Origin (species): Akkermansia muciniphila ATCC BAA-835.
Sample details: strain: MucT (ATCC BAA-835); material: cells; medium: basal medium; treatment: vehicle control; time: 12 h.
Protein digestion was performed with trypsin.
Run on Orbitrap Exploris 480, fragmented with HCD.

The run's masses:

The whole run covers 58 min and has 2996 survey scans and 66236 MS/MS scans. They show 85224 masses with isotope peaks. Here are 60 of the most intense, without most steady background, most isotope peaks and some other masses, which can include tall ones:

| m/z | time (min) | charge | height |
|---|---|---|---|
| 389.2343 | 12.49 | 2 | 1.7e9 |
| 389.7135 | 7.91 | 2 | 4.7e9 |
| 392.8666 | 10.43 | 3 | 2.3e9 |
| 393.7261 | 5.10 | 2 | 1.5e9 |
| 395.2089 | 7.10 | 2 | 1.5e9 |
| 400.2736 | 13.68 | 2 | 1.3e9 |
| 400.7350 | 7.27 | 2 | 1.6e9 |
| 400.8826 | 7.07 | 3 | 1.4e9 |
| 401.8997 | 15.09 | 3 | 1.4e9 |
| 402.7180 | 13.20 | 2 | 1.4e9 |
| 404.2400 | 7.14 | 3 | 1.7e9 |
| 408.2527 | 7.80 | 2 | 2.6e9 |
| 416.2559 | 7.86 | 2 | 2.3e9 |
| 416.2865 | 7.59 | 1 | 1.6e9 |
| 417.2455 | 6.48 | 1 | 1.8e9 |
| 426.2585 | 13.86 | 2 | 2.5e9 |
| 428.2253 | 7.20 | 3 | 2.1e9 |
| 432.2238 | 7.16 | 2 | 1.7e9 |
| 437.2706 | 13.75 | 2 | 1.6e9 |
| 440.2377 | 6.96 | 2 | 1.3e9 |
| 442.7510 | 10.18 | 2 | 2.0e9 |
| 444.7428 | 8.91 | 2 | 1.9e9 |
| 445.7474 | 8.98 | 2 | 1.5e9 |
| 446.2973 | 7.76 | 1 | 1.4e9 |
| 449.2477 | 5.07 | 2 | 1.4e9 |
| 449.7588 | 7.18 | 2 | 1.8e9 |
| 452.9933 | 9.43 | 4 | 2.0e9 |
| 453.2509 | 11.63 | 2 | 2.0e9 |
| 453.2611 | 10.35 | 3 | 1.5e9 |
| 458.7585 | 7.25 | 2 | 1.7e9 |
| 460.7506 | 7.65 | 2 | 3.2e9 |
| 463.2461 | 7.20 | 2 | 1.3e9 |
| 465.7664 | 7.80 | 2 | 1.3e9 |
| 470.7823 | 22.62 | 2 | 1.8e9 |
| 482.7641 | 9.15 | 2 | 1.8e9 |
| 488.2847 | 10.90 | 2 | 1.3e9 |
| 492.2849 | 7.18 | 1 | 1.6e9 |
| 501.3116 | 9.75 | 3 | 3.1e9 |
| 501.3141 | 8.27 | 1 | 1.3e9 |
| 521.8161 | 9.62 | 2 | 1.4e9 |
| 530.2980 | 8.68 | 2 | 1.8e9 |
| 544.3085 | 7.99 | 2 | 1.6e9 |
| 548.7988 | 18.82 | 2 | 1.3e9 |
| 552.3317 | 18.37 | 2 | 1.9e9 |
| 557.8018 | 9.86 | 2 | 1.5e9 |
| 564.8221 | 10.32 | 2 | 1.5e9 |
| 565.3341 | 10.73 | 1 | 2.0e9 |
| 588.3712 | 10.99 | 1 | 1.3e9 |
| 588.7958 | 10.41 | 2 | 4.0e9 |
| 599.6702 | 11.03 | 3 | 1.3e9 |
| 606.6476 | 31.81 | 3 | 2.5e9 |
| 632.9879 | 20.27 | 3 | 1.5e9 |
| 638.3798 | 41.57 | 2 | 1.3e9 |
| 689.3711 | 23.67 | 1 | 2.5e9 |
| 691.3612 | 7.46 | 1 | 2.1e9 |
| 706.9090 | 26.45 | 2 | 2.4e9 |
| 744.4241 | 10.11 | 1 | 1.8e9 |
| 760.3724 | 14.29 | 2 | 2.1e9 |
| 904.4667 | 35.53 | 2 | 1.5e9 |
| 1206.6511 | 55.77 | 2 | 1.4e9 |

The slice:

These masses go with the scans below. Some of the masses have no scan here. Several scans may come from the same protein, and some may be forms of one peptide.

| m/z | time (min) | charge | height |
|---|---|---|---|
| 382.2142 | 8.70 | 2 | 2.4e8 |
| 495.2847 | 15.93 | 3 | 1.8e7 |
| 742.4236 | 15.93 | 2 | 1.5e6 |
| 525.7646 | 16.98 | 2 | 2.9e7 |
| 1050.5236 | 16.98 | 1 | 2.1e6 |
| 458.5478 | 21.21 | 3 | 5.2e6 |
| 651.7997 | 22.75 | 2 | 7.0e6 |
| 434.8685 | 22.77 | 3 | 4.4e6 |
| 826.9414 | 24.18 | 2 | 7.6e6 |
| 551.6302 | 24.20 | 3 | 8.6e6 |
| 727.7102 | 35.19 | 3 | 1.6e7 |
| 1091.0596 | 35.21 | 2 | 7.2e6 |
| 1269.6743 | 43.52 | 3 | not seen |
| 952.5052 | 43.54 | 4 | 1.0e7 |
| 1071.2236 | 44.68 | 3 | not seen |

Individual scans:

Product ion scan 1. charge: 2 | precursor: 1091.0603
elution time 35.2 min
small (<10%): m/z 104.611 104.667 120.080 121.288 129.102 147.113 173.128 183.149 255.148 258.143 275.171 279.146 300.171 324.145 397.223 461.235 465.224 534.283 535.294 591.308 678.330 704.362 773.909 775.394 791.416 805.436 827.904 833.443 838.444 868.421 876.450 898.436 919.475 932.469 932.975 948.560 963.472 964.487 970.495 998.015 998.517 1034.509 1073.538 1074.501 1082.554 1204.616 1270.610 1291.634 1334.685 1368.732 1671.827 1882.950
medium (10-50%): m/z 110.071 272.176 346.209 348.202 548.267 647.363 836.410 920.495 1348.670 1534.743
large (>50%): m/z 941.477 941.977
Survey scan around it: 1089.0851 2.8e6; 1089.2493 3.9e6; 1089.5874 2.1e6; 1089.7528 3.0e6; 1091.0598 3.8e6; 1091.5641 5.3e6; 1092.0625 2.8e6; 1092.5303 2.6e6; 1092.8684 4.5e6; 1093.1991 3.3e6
Shortlist:
  WIPIHWGSLGASTAGVSDAQK, probability 99%
Source protein: PDZ domain-containing protein (Amuc_2107, B2UPN8)
Fragment assignments:
147.113 → y1
275.171 → y2
346.209 → y3
461.235 → y4
548.267 → y5
704.362 → y7
775.394 → y8
876.450 → y9
963.472 → y10
1034.509 → y11
1204.616 → y13
1291.634 → y14
1348.670 → y15
1534.743 → y16
1671.827 → y17
836.410 → y17 2+
941.477 → y19 2+
998.015 → y20 2+
300.171 → b2
397.223 → b3
647.363 → b5
833.443 → b6
129.102 → y1-H2O
258.143 → y2-NH3
1074.501 → y12-NH3
827.904 → y17-NH3 2+
932.469 → y19-H2O 2+
272.176 → a2
1082.554 → p-NH3 2+
324.145 → int HW
348.202 → int PIH
534.283 → int PIHW
110.071 → immonium H
932.975 → y19-H2O 2+ 13C
941.977 → y19 2+ 13C
998.517 → y20 2+ 13C

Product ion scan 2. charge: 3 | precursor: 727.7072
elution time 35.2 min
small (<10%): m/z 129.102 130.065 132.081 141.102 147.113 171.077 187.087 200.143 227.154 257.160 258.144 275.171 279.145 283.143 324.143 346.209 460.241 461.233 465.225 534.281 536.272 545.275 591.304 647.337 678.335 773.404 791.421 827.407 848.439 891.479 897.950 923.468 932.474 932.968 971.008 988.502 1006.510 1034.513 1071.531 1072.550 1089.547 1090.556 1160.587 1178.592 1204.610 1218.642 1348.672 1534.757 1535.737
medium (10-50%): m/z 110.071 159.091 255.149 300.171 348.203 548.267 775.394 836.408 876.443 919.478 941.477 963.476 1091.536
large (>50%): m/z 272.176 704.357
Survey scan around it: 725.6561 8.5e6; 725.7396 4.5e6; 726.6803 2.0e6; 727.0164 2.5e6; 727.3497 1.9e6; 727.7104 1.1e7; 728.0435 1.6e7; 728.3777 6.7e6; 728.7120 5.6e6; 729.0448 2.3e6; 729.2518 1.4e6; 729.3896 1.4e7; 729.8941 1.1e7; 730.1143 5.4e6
The same neutral mass as scan 1, at another charge and at about the same time. The peaks in common include that scan's y8, y9, y10, y11, y13, y15, y17 2+ and y19 2+.
Shortlist:
  WIPIHWGSLGASTAGVSDAQK, probability 99%
Source protein: PDZ domain-containing protein (Amuc_2107, B2UPN8)
Fragment assignments:
147.113 → y1
275.171 → y2
346.209 → y3
461.233 → y4
548.267 → y5
647.337 → y6
704.357 → y7
775.394 → y8
876.443 → y9
963.476 → y10
1034.513 → y11
1091.536 → y12
1204.610 → y13
1348.672 → y15
836.408 → y17 2+
941.477 → y19 2+
300.171 → b2
1218.642 → b11
129.102 → y1-H2O
257.160 → y2-H2O
258.144 → y2-NH3
827.407 → y17-H2O 2+
932.474 → y19-H2O 2+
932.968 → y19-NH3 2+
272.176 → a2
324.143 → int HW
348.203 → int PIH
534.281 → int PIHW
591.304 → int PIHWG
678.335 → int PIHWGS
110.071 → immonium H
159.091 → immonium W

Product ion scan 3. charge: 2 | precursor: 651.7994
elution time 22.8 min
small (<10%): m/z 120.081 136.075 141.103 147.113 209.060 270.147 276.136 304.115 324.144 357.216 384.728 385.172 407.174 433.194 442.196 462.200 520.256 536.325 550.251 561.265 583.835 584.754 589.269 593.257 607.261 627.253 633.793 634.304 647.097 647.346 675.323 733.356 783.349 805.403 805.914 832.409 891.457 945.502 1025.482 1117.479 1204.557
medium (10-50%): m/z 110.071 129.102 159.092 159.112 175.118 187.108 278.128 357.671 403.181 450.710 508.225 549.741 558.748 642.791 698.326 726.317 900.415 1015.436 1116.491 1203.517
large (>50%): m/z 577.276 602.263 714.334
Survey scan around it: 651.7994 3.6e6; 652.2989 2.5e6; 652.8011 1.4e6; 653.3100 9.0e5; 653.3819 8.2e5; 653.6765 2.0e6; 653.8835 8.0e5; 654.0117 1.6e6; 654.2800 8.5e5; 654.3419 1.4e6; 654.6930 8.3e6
Shortlist:
  VSTDWHGLECR, probability 99%
Source protein: PDZ domain-containing protein (Amuc_2107, B2UPN8)
Fragment assignments:
175.118 → y1
278.128 → y2
407.174 → y3
520.256 → y4
577.276 → y5
714.334 → y6
357.671 → y6 2+
900.415 → y7
450.710 → y7 2+
1015.436 → y8
508.225 → y8 2+
1116.491 → y9
558.748 → y9 2+
1203.517 → y10
602.263 → y10 2+
187.108 → b2
403.181 → b4
589.269 → b5
726.317 → b6
783.349 → b7
1025.482 → b9
442.196 → y7-NH3 2+
549.741 → y9-H2O 2+
593.257 → y10-H2O 2+
270.147 → b3-H2O
385.172 → b4-H2O
159.112 → a2
561.265 → a5
698.326 → a6
642.791 → p-H2O 2+
304.115 → int STD
324.144 → int WH
110.071 → immonium H
159.092 → immonium W

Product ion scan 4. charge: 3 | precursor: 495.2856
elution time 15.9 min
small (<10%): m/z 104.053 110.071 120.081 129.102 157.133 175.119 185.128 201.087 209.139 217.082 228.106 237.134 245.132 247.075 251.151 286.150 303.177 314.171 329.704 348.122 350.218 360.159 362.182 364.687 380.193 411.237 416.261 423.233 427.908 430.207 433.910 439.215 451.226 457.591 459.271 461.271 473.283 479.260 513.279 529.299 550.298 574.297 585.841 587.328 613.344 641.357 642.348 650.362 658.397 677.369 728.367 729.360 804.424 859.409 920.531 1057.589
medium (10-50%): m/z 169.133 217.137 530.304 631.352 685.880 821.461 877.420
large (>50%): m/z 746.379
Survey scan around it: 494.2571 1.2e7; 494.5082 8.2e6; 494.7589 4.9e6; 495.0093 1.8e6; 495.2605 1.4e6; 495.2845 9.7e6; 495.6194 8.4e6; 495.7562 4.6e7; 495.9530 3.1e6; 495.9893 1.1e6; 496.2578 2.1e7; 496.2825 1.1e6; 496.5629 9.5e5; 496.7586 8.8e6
Shortlist:
  LAELHVYKANAVR, probability 99%
Source protein: PDZ domain-containing protein (Amuc_2107, B2UPN8)
Fragment assignments:
175.119 → y1
459.271 → y4
530.304 → y5
658.397 → y6
329.704 → y6 2+
821.461 → y7
411.237 → y7 2+
920.531 → y8
1057.589 → y9
529.299 → y9 2+
585.841 → y10 2+
650.362 → y11 2+
433.910 → y11 3+
685.880 → y12 2+
457.591 → y12 3+
185.128 → b2
314.171 → b3
513.279 → y5-NH3
641.357 → y11-H2O 2+
677.369 → y12-NH3 2+
157.133 → a2
350.218 → int LHV
362.182 → int ELH-H2O
380.193 → int ELH
479.260 → int ELHV
110.071 → immonium H

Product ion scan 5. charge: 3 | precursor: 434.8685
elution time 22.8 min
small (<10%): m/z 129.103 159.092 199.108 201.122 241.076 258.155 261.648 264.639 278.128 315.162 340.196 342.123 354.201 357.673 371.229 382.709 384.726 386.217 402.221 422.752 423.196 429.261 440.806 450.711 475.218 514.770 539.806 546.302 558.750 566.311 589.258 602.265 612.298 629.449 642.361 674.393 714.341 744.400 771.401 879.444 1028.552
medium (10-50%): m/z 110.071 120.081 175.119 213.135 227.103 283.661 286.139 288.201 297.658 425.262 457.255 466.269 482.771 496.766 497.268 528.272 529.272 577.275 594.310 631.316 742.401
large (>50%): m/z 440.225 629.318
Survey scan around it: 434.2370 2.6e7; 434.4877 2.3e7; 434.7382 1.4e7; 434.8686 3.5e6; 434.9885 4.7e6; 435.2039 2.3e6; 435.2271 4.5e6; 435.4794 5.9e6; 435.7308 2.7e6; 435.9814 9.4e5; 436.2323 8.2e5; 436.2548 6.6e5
The same neutral mass as scan 3, in a different charge state and at about the same time. Shared peaks include scan 3's y1, y2, y5, y6, y6 2+, y7 2+, y9 2+ and y10 2+.
Shortlist:
  VSTDWHGLECR, probability 90%
Source protein: PDZ domain-containing protein (Amuc_2107, B2UPN8)
Fragment assignments:
175.119 → y1
278.128 → y2
577.275 → y5
714.341 → y6
357.673 → y6 2+
450.711 → y7 2+
558.750 → y9 2+
602.265 → y10 2+
589.258 → b5
110.071 → immonium H
159.092 → immonium W
Probable second peptide in the scan: TRQAHIGDIITCHIR/4 at m/z 434.24, with b2 258.155, y2 288.201, b3 386.217, y3 425.262, b4 457.255, y4 528.272, b5 594.310, y5 629.318, y6 742.401, b8 879.444

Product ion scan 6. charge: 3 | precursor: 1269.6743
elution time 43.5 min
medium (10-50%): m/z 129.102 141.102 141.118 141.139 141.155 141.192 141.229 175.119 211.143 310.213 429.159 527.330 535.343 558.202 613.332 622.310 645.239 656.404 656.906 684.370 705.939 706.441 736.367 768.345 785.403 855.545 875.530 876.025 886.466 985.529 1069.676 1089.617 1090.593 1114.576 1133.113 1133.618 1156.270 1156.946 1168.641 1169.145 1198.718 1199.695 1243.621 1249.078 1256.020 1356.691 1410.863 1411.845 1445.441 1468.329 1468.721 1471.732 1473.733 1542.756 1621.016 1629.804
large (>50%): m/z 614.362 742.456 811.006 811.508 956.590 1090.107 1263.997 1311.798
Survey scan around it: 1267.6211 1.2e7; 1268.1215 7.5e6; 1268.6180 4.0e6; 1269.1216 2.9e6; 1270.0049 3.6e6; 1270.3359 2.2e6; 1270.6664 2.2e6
Shortlist:
  LLDRDATTVEELDASPSEDEPLVLELTLKSPAALR, probability 99%
Source protein: PDZ domain-containing protein (Amuc_2107, B2UPN8)
Fragment assignments:
175.119 → y1
527.330 → y5
614.362 → y6
742.456 → y7
855.545 → y8
956.590 → y9
1069.676 → y10
535.343 → y10 2+
1198.718 → y11
1311.798 → y12
656.404 → y12 2+
1410.863 → y13
705.939 → y13 2+
1621.016 → y15
811.006 → y15 2+
875.530 → y16 2+
1089.617 → y20 2+
1133.113 → y21 2+
1168.641 → y22 2+
613.332 → b5
684.370 → b6
886.466 → b8
985.529 → b9
1114.576 → b10
1243.621 → b11
622.310 → b11 2+
1356.691 → b12
1471.732 → b13
736.367 → b13 2+
1542.756 → b14
1629.804 → b15
1263.997 → p-NH3 3+
211.143 → int PL
310.213 → int PLV
429.159 → int PSED
558.202 → int PSEDE
656.906 → y12 2+ 13C
706.441 → y13 2+ 13C
811.508 → y15 2+ 13C
876.025 → y16 2+ 13C
1133.618 → y21 2+ 13C
1169.145 → y22 2+ 13C

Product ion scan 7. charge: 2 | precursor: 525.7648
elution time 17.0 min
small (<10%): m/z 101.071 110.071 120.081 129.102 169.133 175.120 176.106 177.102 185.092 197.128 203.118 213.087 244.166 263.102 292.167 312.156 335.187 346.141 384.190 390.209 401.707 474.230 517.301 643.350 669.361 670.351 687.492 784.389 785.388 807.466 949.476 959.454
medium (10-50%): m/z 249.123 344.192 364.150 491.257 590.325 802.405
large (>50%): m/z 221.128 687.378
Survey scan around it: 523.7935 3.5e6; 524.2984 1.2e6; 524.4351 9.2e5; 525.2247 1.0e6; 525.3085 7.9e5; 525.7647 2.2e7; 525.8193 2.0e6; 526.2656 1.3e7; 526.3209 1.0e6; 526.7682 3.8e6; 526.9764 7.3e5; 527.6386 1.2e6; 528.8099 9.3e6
Shortlist:
  TFDPVTTNR, probability 99%
Source protein: PDZ domain-containing protein (Amuc_2107, B2UPN8)
Fragment assignments:
175.120 → y1
390.209 → y3
491.257 → y4
590.325 → y5
687.378 → y6
344.192 → y6 2+
802.405 → y7
401.707 → y7 2+
949.476 → y8
249.123 → b2
364.150 → b3
474.230 → y4-NH3
669.361 → y6-H2O
670.351 → y6-NH3
335.187 → y6-H2O 2+
784.389 → y7-H2O
346.141 → b3-H2O
221.128 → a2
169.133 → int PV-CO
185.092 → int DP-CO
197.128 → int PV
213.087 → int DP
263.102 → int FD
312.156 → int DPV
120.081 → immonium F
785.388 → y7-H2O 13C

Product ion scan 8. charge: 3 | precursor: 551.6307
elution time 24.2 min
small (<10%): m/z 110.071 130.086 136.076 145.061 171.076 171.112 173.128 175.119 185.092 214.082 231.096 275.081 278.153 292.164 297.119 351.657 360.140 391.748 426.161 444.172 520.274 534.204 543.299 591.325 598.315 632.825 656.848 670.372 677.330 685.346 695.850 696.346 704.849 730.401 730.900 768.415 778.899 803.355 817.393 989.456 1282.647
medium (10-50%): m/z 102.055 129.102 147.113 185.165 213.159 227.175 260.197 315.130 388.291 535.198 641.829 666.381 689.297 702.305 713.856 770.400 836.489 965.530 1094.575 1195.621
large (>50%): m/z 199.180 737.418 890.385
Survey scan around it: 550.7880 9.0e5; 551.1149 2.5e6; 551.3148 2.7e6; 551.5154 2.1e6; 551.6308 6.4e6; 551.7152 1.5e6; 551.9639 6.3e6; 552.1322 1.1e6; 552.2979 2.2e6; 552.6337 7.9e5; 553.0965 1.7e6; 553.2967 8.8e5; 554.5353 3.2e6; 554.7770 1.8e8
Shortlist:
  LLGSSTEEVADYKLK, probability 99%
Source protein: PDZ domain-containing protein (Amuc_2107, B2UPN8)
Fragment assignments:
147.113 → y1
260.197 → y2
388.291 → y3
666.381 → y5
737.418 → y6
836.489 → y7
965.530 → y8
1094.575 → y9
1195.621 → y10
598.315 → y10 2+
1282.647 → y11
641.829 → y11 2+
685.346 → y12 2+
713.856 → y13 2+
770.400 → y14 2+
227.175 → b2
817.393 → b8
129.102 → y1-H2O
130.086 → y1-NH3
632.825 → y11-H2O 2+
704.849 → y13-H2O 2+
199.180 → a2
145.061 → int GS
171.112 → int LG
231.096 → int TE
292.164 → int YK
360.140 → int TEE
520.274 → int DYKL
102.055 → immonium E
136.076 → immonium Y

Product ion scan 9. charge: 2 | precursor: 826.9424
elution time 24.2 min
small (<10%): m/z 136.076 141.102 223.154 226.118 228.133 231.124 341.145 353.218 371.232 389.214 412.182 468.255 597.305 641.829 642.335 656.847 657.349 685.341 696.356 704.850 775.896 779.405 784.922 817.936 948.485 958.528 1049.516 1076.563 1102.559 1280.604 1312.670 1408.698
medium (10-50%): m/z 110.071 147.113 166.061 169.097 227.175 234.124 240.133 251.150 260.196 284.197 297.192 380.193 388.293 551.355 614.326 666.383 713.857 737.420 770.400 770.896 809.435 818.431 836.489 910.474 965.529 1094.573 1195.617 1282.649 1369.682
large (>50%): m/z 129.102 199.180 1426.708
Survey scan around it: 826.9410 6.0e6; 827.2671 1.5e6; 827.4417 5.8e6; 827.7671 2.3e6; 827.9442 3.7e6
The same neutral mass as scan 8, in a different charge state and at about the same time. The peaks in common include that scan's y8, y9, y10, y11, y11 2+, y12 2+, y13 2+ and y14 2+.
Shortlist:
  LLGSSTEEVADYKLK, probability 99%
Source protein: PDZ domain-containing protein (Amuc_2107, B2UPN8)
Fragment assignments:
147.113 → y1
260.196 → y2
388.293 → y3
551.355 → y4
666.383 → y5
737.420 → y6
836.489 → y7
965.529 → y8
1094.573 → y9
1195.617 → y10
1282.649 → y11
641.829 → y11 2+
1369.682 → y12
685.341 → y12 2+
1426.708 → y13
713.857 → y13 2+
770.400 → y14 2+
227.175 → b2
284.197 → b3
371.232 → b4
129.102 → y1-H2O
1076.563 → y9-H2O
1408.698 → y13-H2O
704.850 → y13-H2O 2+
353.218 → b4-H2O
199.180 → a2
817.936 → p-H2O 2+
818.431 → p-NH3 2+
136.076 → immonium Y
642.335 → y11 2+ 13C
770.896 → y14 2+ 13C

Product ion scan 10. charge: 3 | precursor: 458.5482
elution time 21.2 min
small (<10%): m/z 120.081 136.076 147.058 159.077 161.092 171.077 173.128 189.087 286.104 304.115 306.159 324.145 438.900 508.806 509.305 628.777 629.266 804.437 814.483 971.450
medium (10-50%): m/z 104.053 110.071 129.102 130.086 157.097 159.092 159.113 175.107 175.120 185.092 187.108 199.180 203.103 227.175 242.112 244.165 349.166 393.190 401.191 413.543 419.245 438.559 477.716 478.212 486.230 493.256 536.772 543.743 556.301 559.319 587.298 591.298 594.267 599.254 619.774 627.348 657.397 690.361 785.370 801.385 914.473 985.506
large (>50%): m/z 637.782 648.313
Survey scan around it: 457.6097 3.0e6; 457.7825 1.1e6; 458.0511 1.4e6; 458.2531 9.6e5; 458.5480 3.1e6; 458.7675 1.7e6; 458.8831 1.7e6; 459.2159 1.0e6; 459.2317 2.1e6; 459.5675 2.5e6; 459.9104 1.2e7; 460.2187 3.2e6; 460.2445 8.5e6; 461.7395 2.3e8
Compared with scan 3, the neutral mass is about 71.04 Da heavier. The peaks in common include that scan's b2 and y1. Moved by the same mass: that scan's y2 to 349.166, y3 to 478.212, y4 to 591.298, y5 to 648.313, y6 to 785.370.
Shortlist:
  VSTDWHGLEC(pam)R, probability 90%
Source protein: PDZ domain-containing protein (Amuc_2107, B2UPN8)
Fragment assignments:
175.120 → y1
349.166 → y2
478.212 → y3
591.298 → y4
648.313 → y5
785.370 → y6
393.190 → y6 2+
971.450 → y7
486.230 → y7 2+
543.743 → y8 2+
594.267 → y9 2+
637.782 → y10 2+
187.108 → b2
477.716 → y7-NH3 2+
628.777 → y10-H2O 2+
629.266 → y10-NH3 2+
159.113 → a2
161.092 → int ST-CO
171.077 → int ST-H2O
189.087 → int ST
286.104 → int STD-H2O
304.115 → int STD
324.145 → int WH
110.071 → immonium H
159.092 → immonium W

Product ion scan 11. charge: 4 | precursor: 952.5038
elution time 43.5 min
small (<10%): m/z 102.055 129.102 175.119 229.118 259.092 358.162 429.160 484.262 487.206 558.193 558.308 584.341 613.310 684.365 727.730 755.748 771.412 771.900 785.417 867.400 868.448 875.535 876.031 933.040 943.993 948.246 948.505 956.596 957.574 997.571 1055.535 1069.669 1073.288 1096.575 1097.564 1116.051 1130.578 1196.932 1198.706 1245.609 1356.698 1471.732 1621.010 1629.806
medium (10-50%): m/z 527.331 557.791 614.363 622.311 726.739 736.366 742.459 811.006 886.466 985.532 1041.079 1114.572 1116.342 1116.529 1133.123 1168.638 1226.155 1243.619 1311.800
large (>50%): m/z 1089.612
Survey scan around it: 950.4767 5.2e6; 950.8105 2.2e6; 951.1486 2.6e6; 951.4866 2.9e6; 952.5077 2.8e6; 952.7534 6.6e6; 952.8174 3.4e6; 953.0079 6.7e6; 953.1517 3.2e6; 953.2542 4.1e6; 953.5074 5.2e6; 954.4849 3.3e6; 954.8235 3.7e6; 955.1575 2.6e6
Same neutral mass as scan 6, at another charge and at about the same time. The peaks in common include that scan's y11, y12, y15, y15 2+, y16 2+, y20 2+, y21 2+ and y22 2+.
Shortlist:
  LLDRDATTVEELDASPSEDEPLVLELTLKSPAALR, probability 99%
Source protein: PDZ domain-containing protein (Amuc_2107, B2UPN8)
Fragment assignments:
175.119 → y1
527.331 → y5
614.363 → y6
742.459 → y7
956.596 → y9
1069.669 → y10
1198.706 → y11
1311.800 → y12
1621.010 → y15
811.006 → y15 2+
875.535 → y16 2+
933.040 → y17 2+
997.571 → y18 2+
1041.079 → y19 2+
1089.612 → y20 2+
726.739 → y20 3+
1133.123 → y21 2+
755.748 → y21 3+
1168.638 → y22 2+
1226.155 → y23 2+
684.365 → b6
785.417 → b7
886.466 → b8
985.532 → b9
1114.572 → b10
557.791 → b10 2+
1243.619 → b11
622.311 → b11 2+
1356.698 → b12
1471.732 → b13
736.366 → b13 2+
1629.806 → b15
868.448 → b8-H2O
484.262 → b9-H2O 2+
1096.575 → b10-H2O
613.310 → b11-H2O 2+
948.246 → p-NH3 4+
229.118 → int LD
259.092 → int EE
358.162 → int VEE
429.160 → int PSED
487.206 → int EELD
102.055 → immonium E
876.031 → y16 2+ 13C

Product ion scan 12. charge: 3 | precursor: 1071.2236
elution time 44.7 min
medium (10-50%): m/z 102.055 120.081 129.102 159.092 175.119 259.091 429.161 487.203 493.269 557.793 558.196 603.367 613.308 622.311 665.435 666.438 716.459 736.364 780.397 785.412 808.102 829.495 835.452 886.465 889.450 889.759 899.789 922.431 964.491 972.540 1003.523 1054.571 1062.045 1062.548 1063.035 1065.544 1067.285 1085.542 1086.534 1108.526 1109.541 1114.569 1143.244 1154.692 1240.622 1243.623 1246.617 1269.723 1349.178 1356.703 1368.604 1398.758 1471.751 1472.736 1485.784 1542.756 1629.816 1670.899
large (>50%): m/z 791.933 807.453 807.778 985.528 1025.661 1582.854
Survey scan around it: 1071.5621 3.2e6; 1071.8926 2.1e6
Against scan 11, the neutral mass is about 595.34 Da lighter. Shared peaks include that scan's b10, b10 2+, b11, b11 2+, b12, b13, b13 2+ and b15. Moved by the same mass, divided by the ion's charge: scan 11's y11 to 603.367 (y5 here), y12 to 716.459 (y6 here), y15 to 1025.661 (y9 here), y20 2+ to 791.933 (y14 2+ here), y21 2+ to 835.452 (y15 2+ here).
Shortlist:
  LLDRDATTVEELDASPSEDEPLVLELTLK, probability 99%
Source protein: PDZ domain-containing protein (Amuc_2107, B2UPN8)
Fragment assignments:
603.367 → y5
716.459 → y6
1025.661 → y9
1154.692 → y10
1269.723 → y11
1398.758 → y12
1485.784 → y13
1582.854 → y14
791.933 → y14 2+
835.452 → y15 2+
785.412 → b7
886.465 → b8
985.528 → b9
493.269 → b9 2+
1114.569 → b10
557.793 → b10 2+
1243.623 → b11
622.311 → b11 2+
1356.703 → b12
1471.751 → b13
736.364 → b13 2+
1542.756 → b14
1629.816 → b15
129.102 → y1-H2O
1349.178 → y25-NH3 2+
613.308 → b11-H2O 2+
1065.544 → p-NH3 3+
259.091 → int EE
429.161 → int PSED
487.203 → int EELD
102.055 → immonium E

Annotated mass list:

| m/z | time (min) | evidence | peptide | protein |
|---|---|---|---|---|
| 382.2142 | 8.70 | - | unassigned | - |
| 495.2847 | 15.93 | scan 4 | LAELHVYKANAVR | PDZ domain-containing protein (B2UPN8) |
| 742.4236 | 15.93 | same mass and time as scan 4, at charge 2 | LAELHVYKANAVR | PDZ domain-containing protein (B2UPN8) |
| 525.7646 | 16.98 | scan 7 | TFDPVTTNR | PDZ domain-containing protein (B2UPN8) |
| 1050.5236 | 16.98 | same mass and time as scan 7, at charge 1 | TFDPVTTNR | PDZ domain-containing protein (B2UPN8) |
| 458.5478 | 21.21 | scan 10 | VSTDWHGLEC(pam)R | PDZ domain-containing protein (B2UPN8) |
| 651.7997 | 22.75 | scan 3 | VSTDWHGLECR | PDZ domain-containing protein (B2UPN8) |
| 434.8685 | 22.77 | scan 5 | VSTDWHGLECR | PDZ domain-containing protein (B2UPN8) |
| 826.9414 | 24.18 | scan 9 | LLGSSTEEVADYKLK | PDZ domain-containing protein (B2UPN8) |
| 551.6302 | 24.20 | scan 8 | LLGSSTEEVADYKLK | PDZ domain-containing protein (B2UPN8) |
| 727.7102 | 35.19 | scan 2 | WIPIHWGSLGASTAGVSDAQK | PDZ domain-containing protein (B2UPN8) |
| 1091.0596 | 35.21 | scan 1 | WIPIHWGSLGASTAGVSDAQK | PDZ domain-containing protein (B2UPN8) |
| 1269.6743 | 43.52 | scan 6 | LLDRDATTVEELDASPSEDEPLVLELTLKSPAALR | PDZ domain-containing protein (B2UPN8) |
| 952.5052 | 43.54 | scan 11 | LLDRDATTVEELDASPSEDEPLVLELTLKSPAALR | PDZ domain-containing protein (B2UPN8) |
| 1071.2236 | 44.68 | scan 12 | LLDRDATTVEELDASPSEDEPLVLELTLK | PDZ domain-containing protein (B2UPN8) |

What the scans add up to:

- Scans 1, 2, 3, 4, 5, 6, 7, 8, 9, 10, 11 and 12: 7 peptides of PDZ domain-containing protein (Amuc_2107, B2UPN8). These scans cover residues 1273-1283, 1289-1303, 1315-1349, 1372-1392, 1418-1426 and 1440-1452 of its 1458 residues.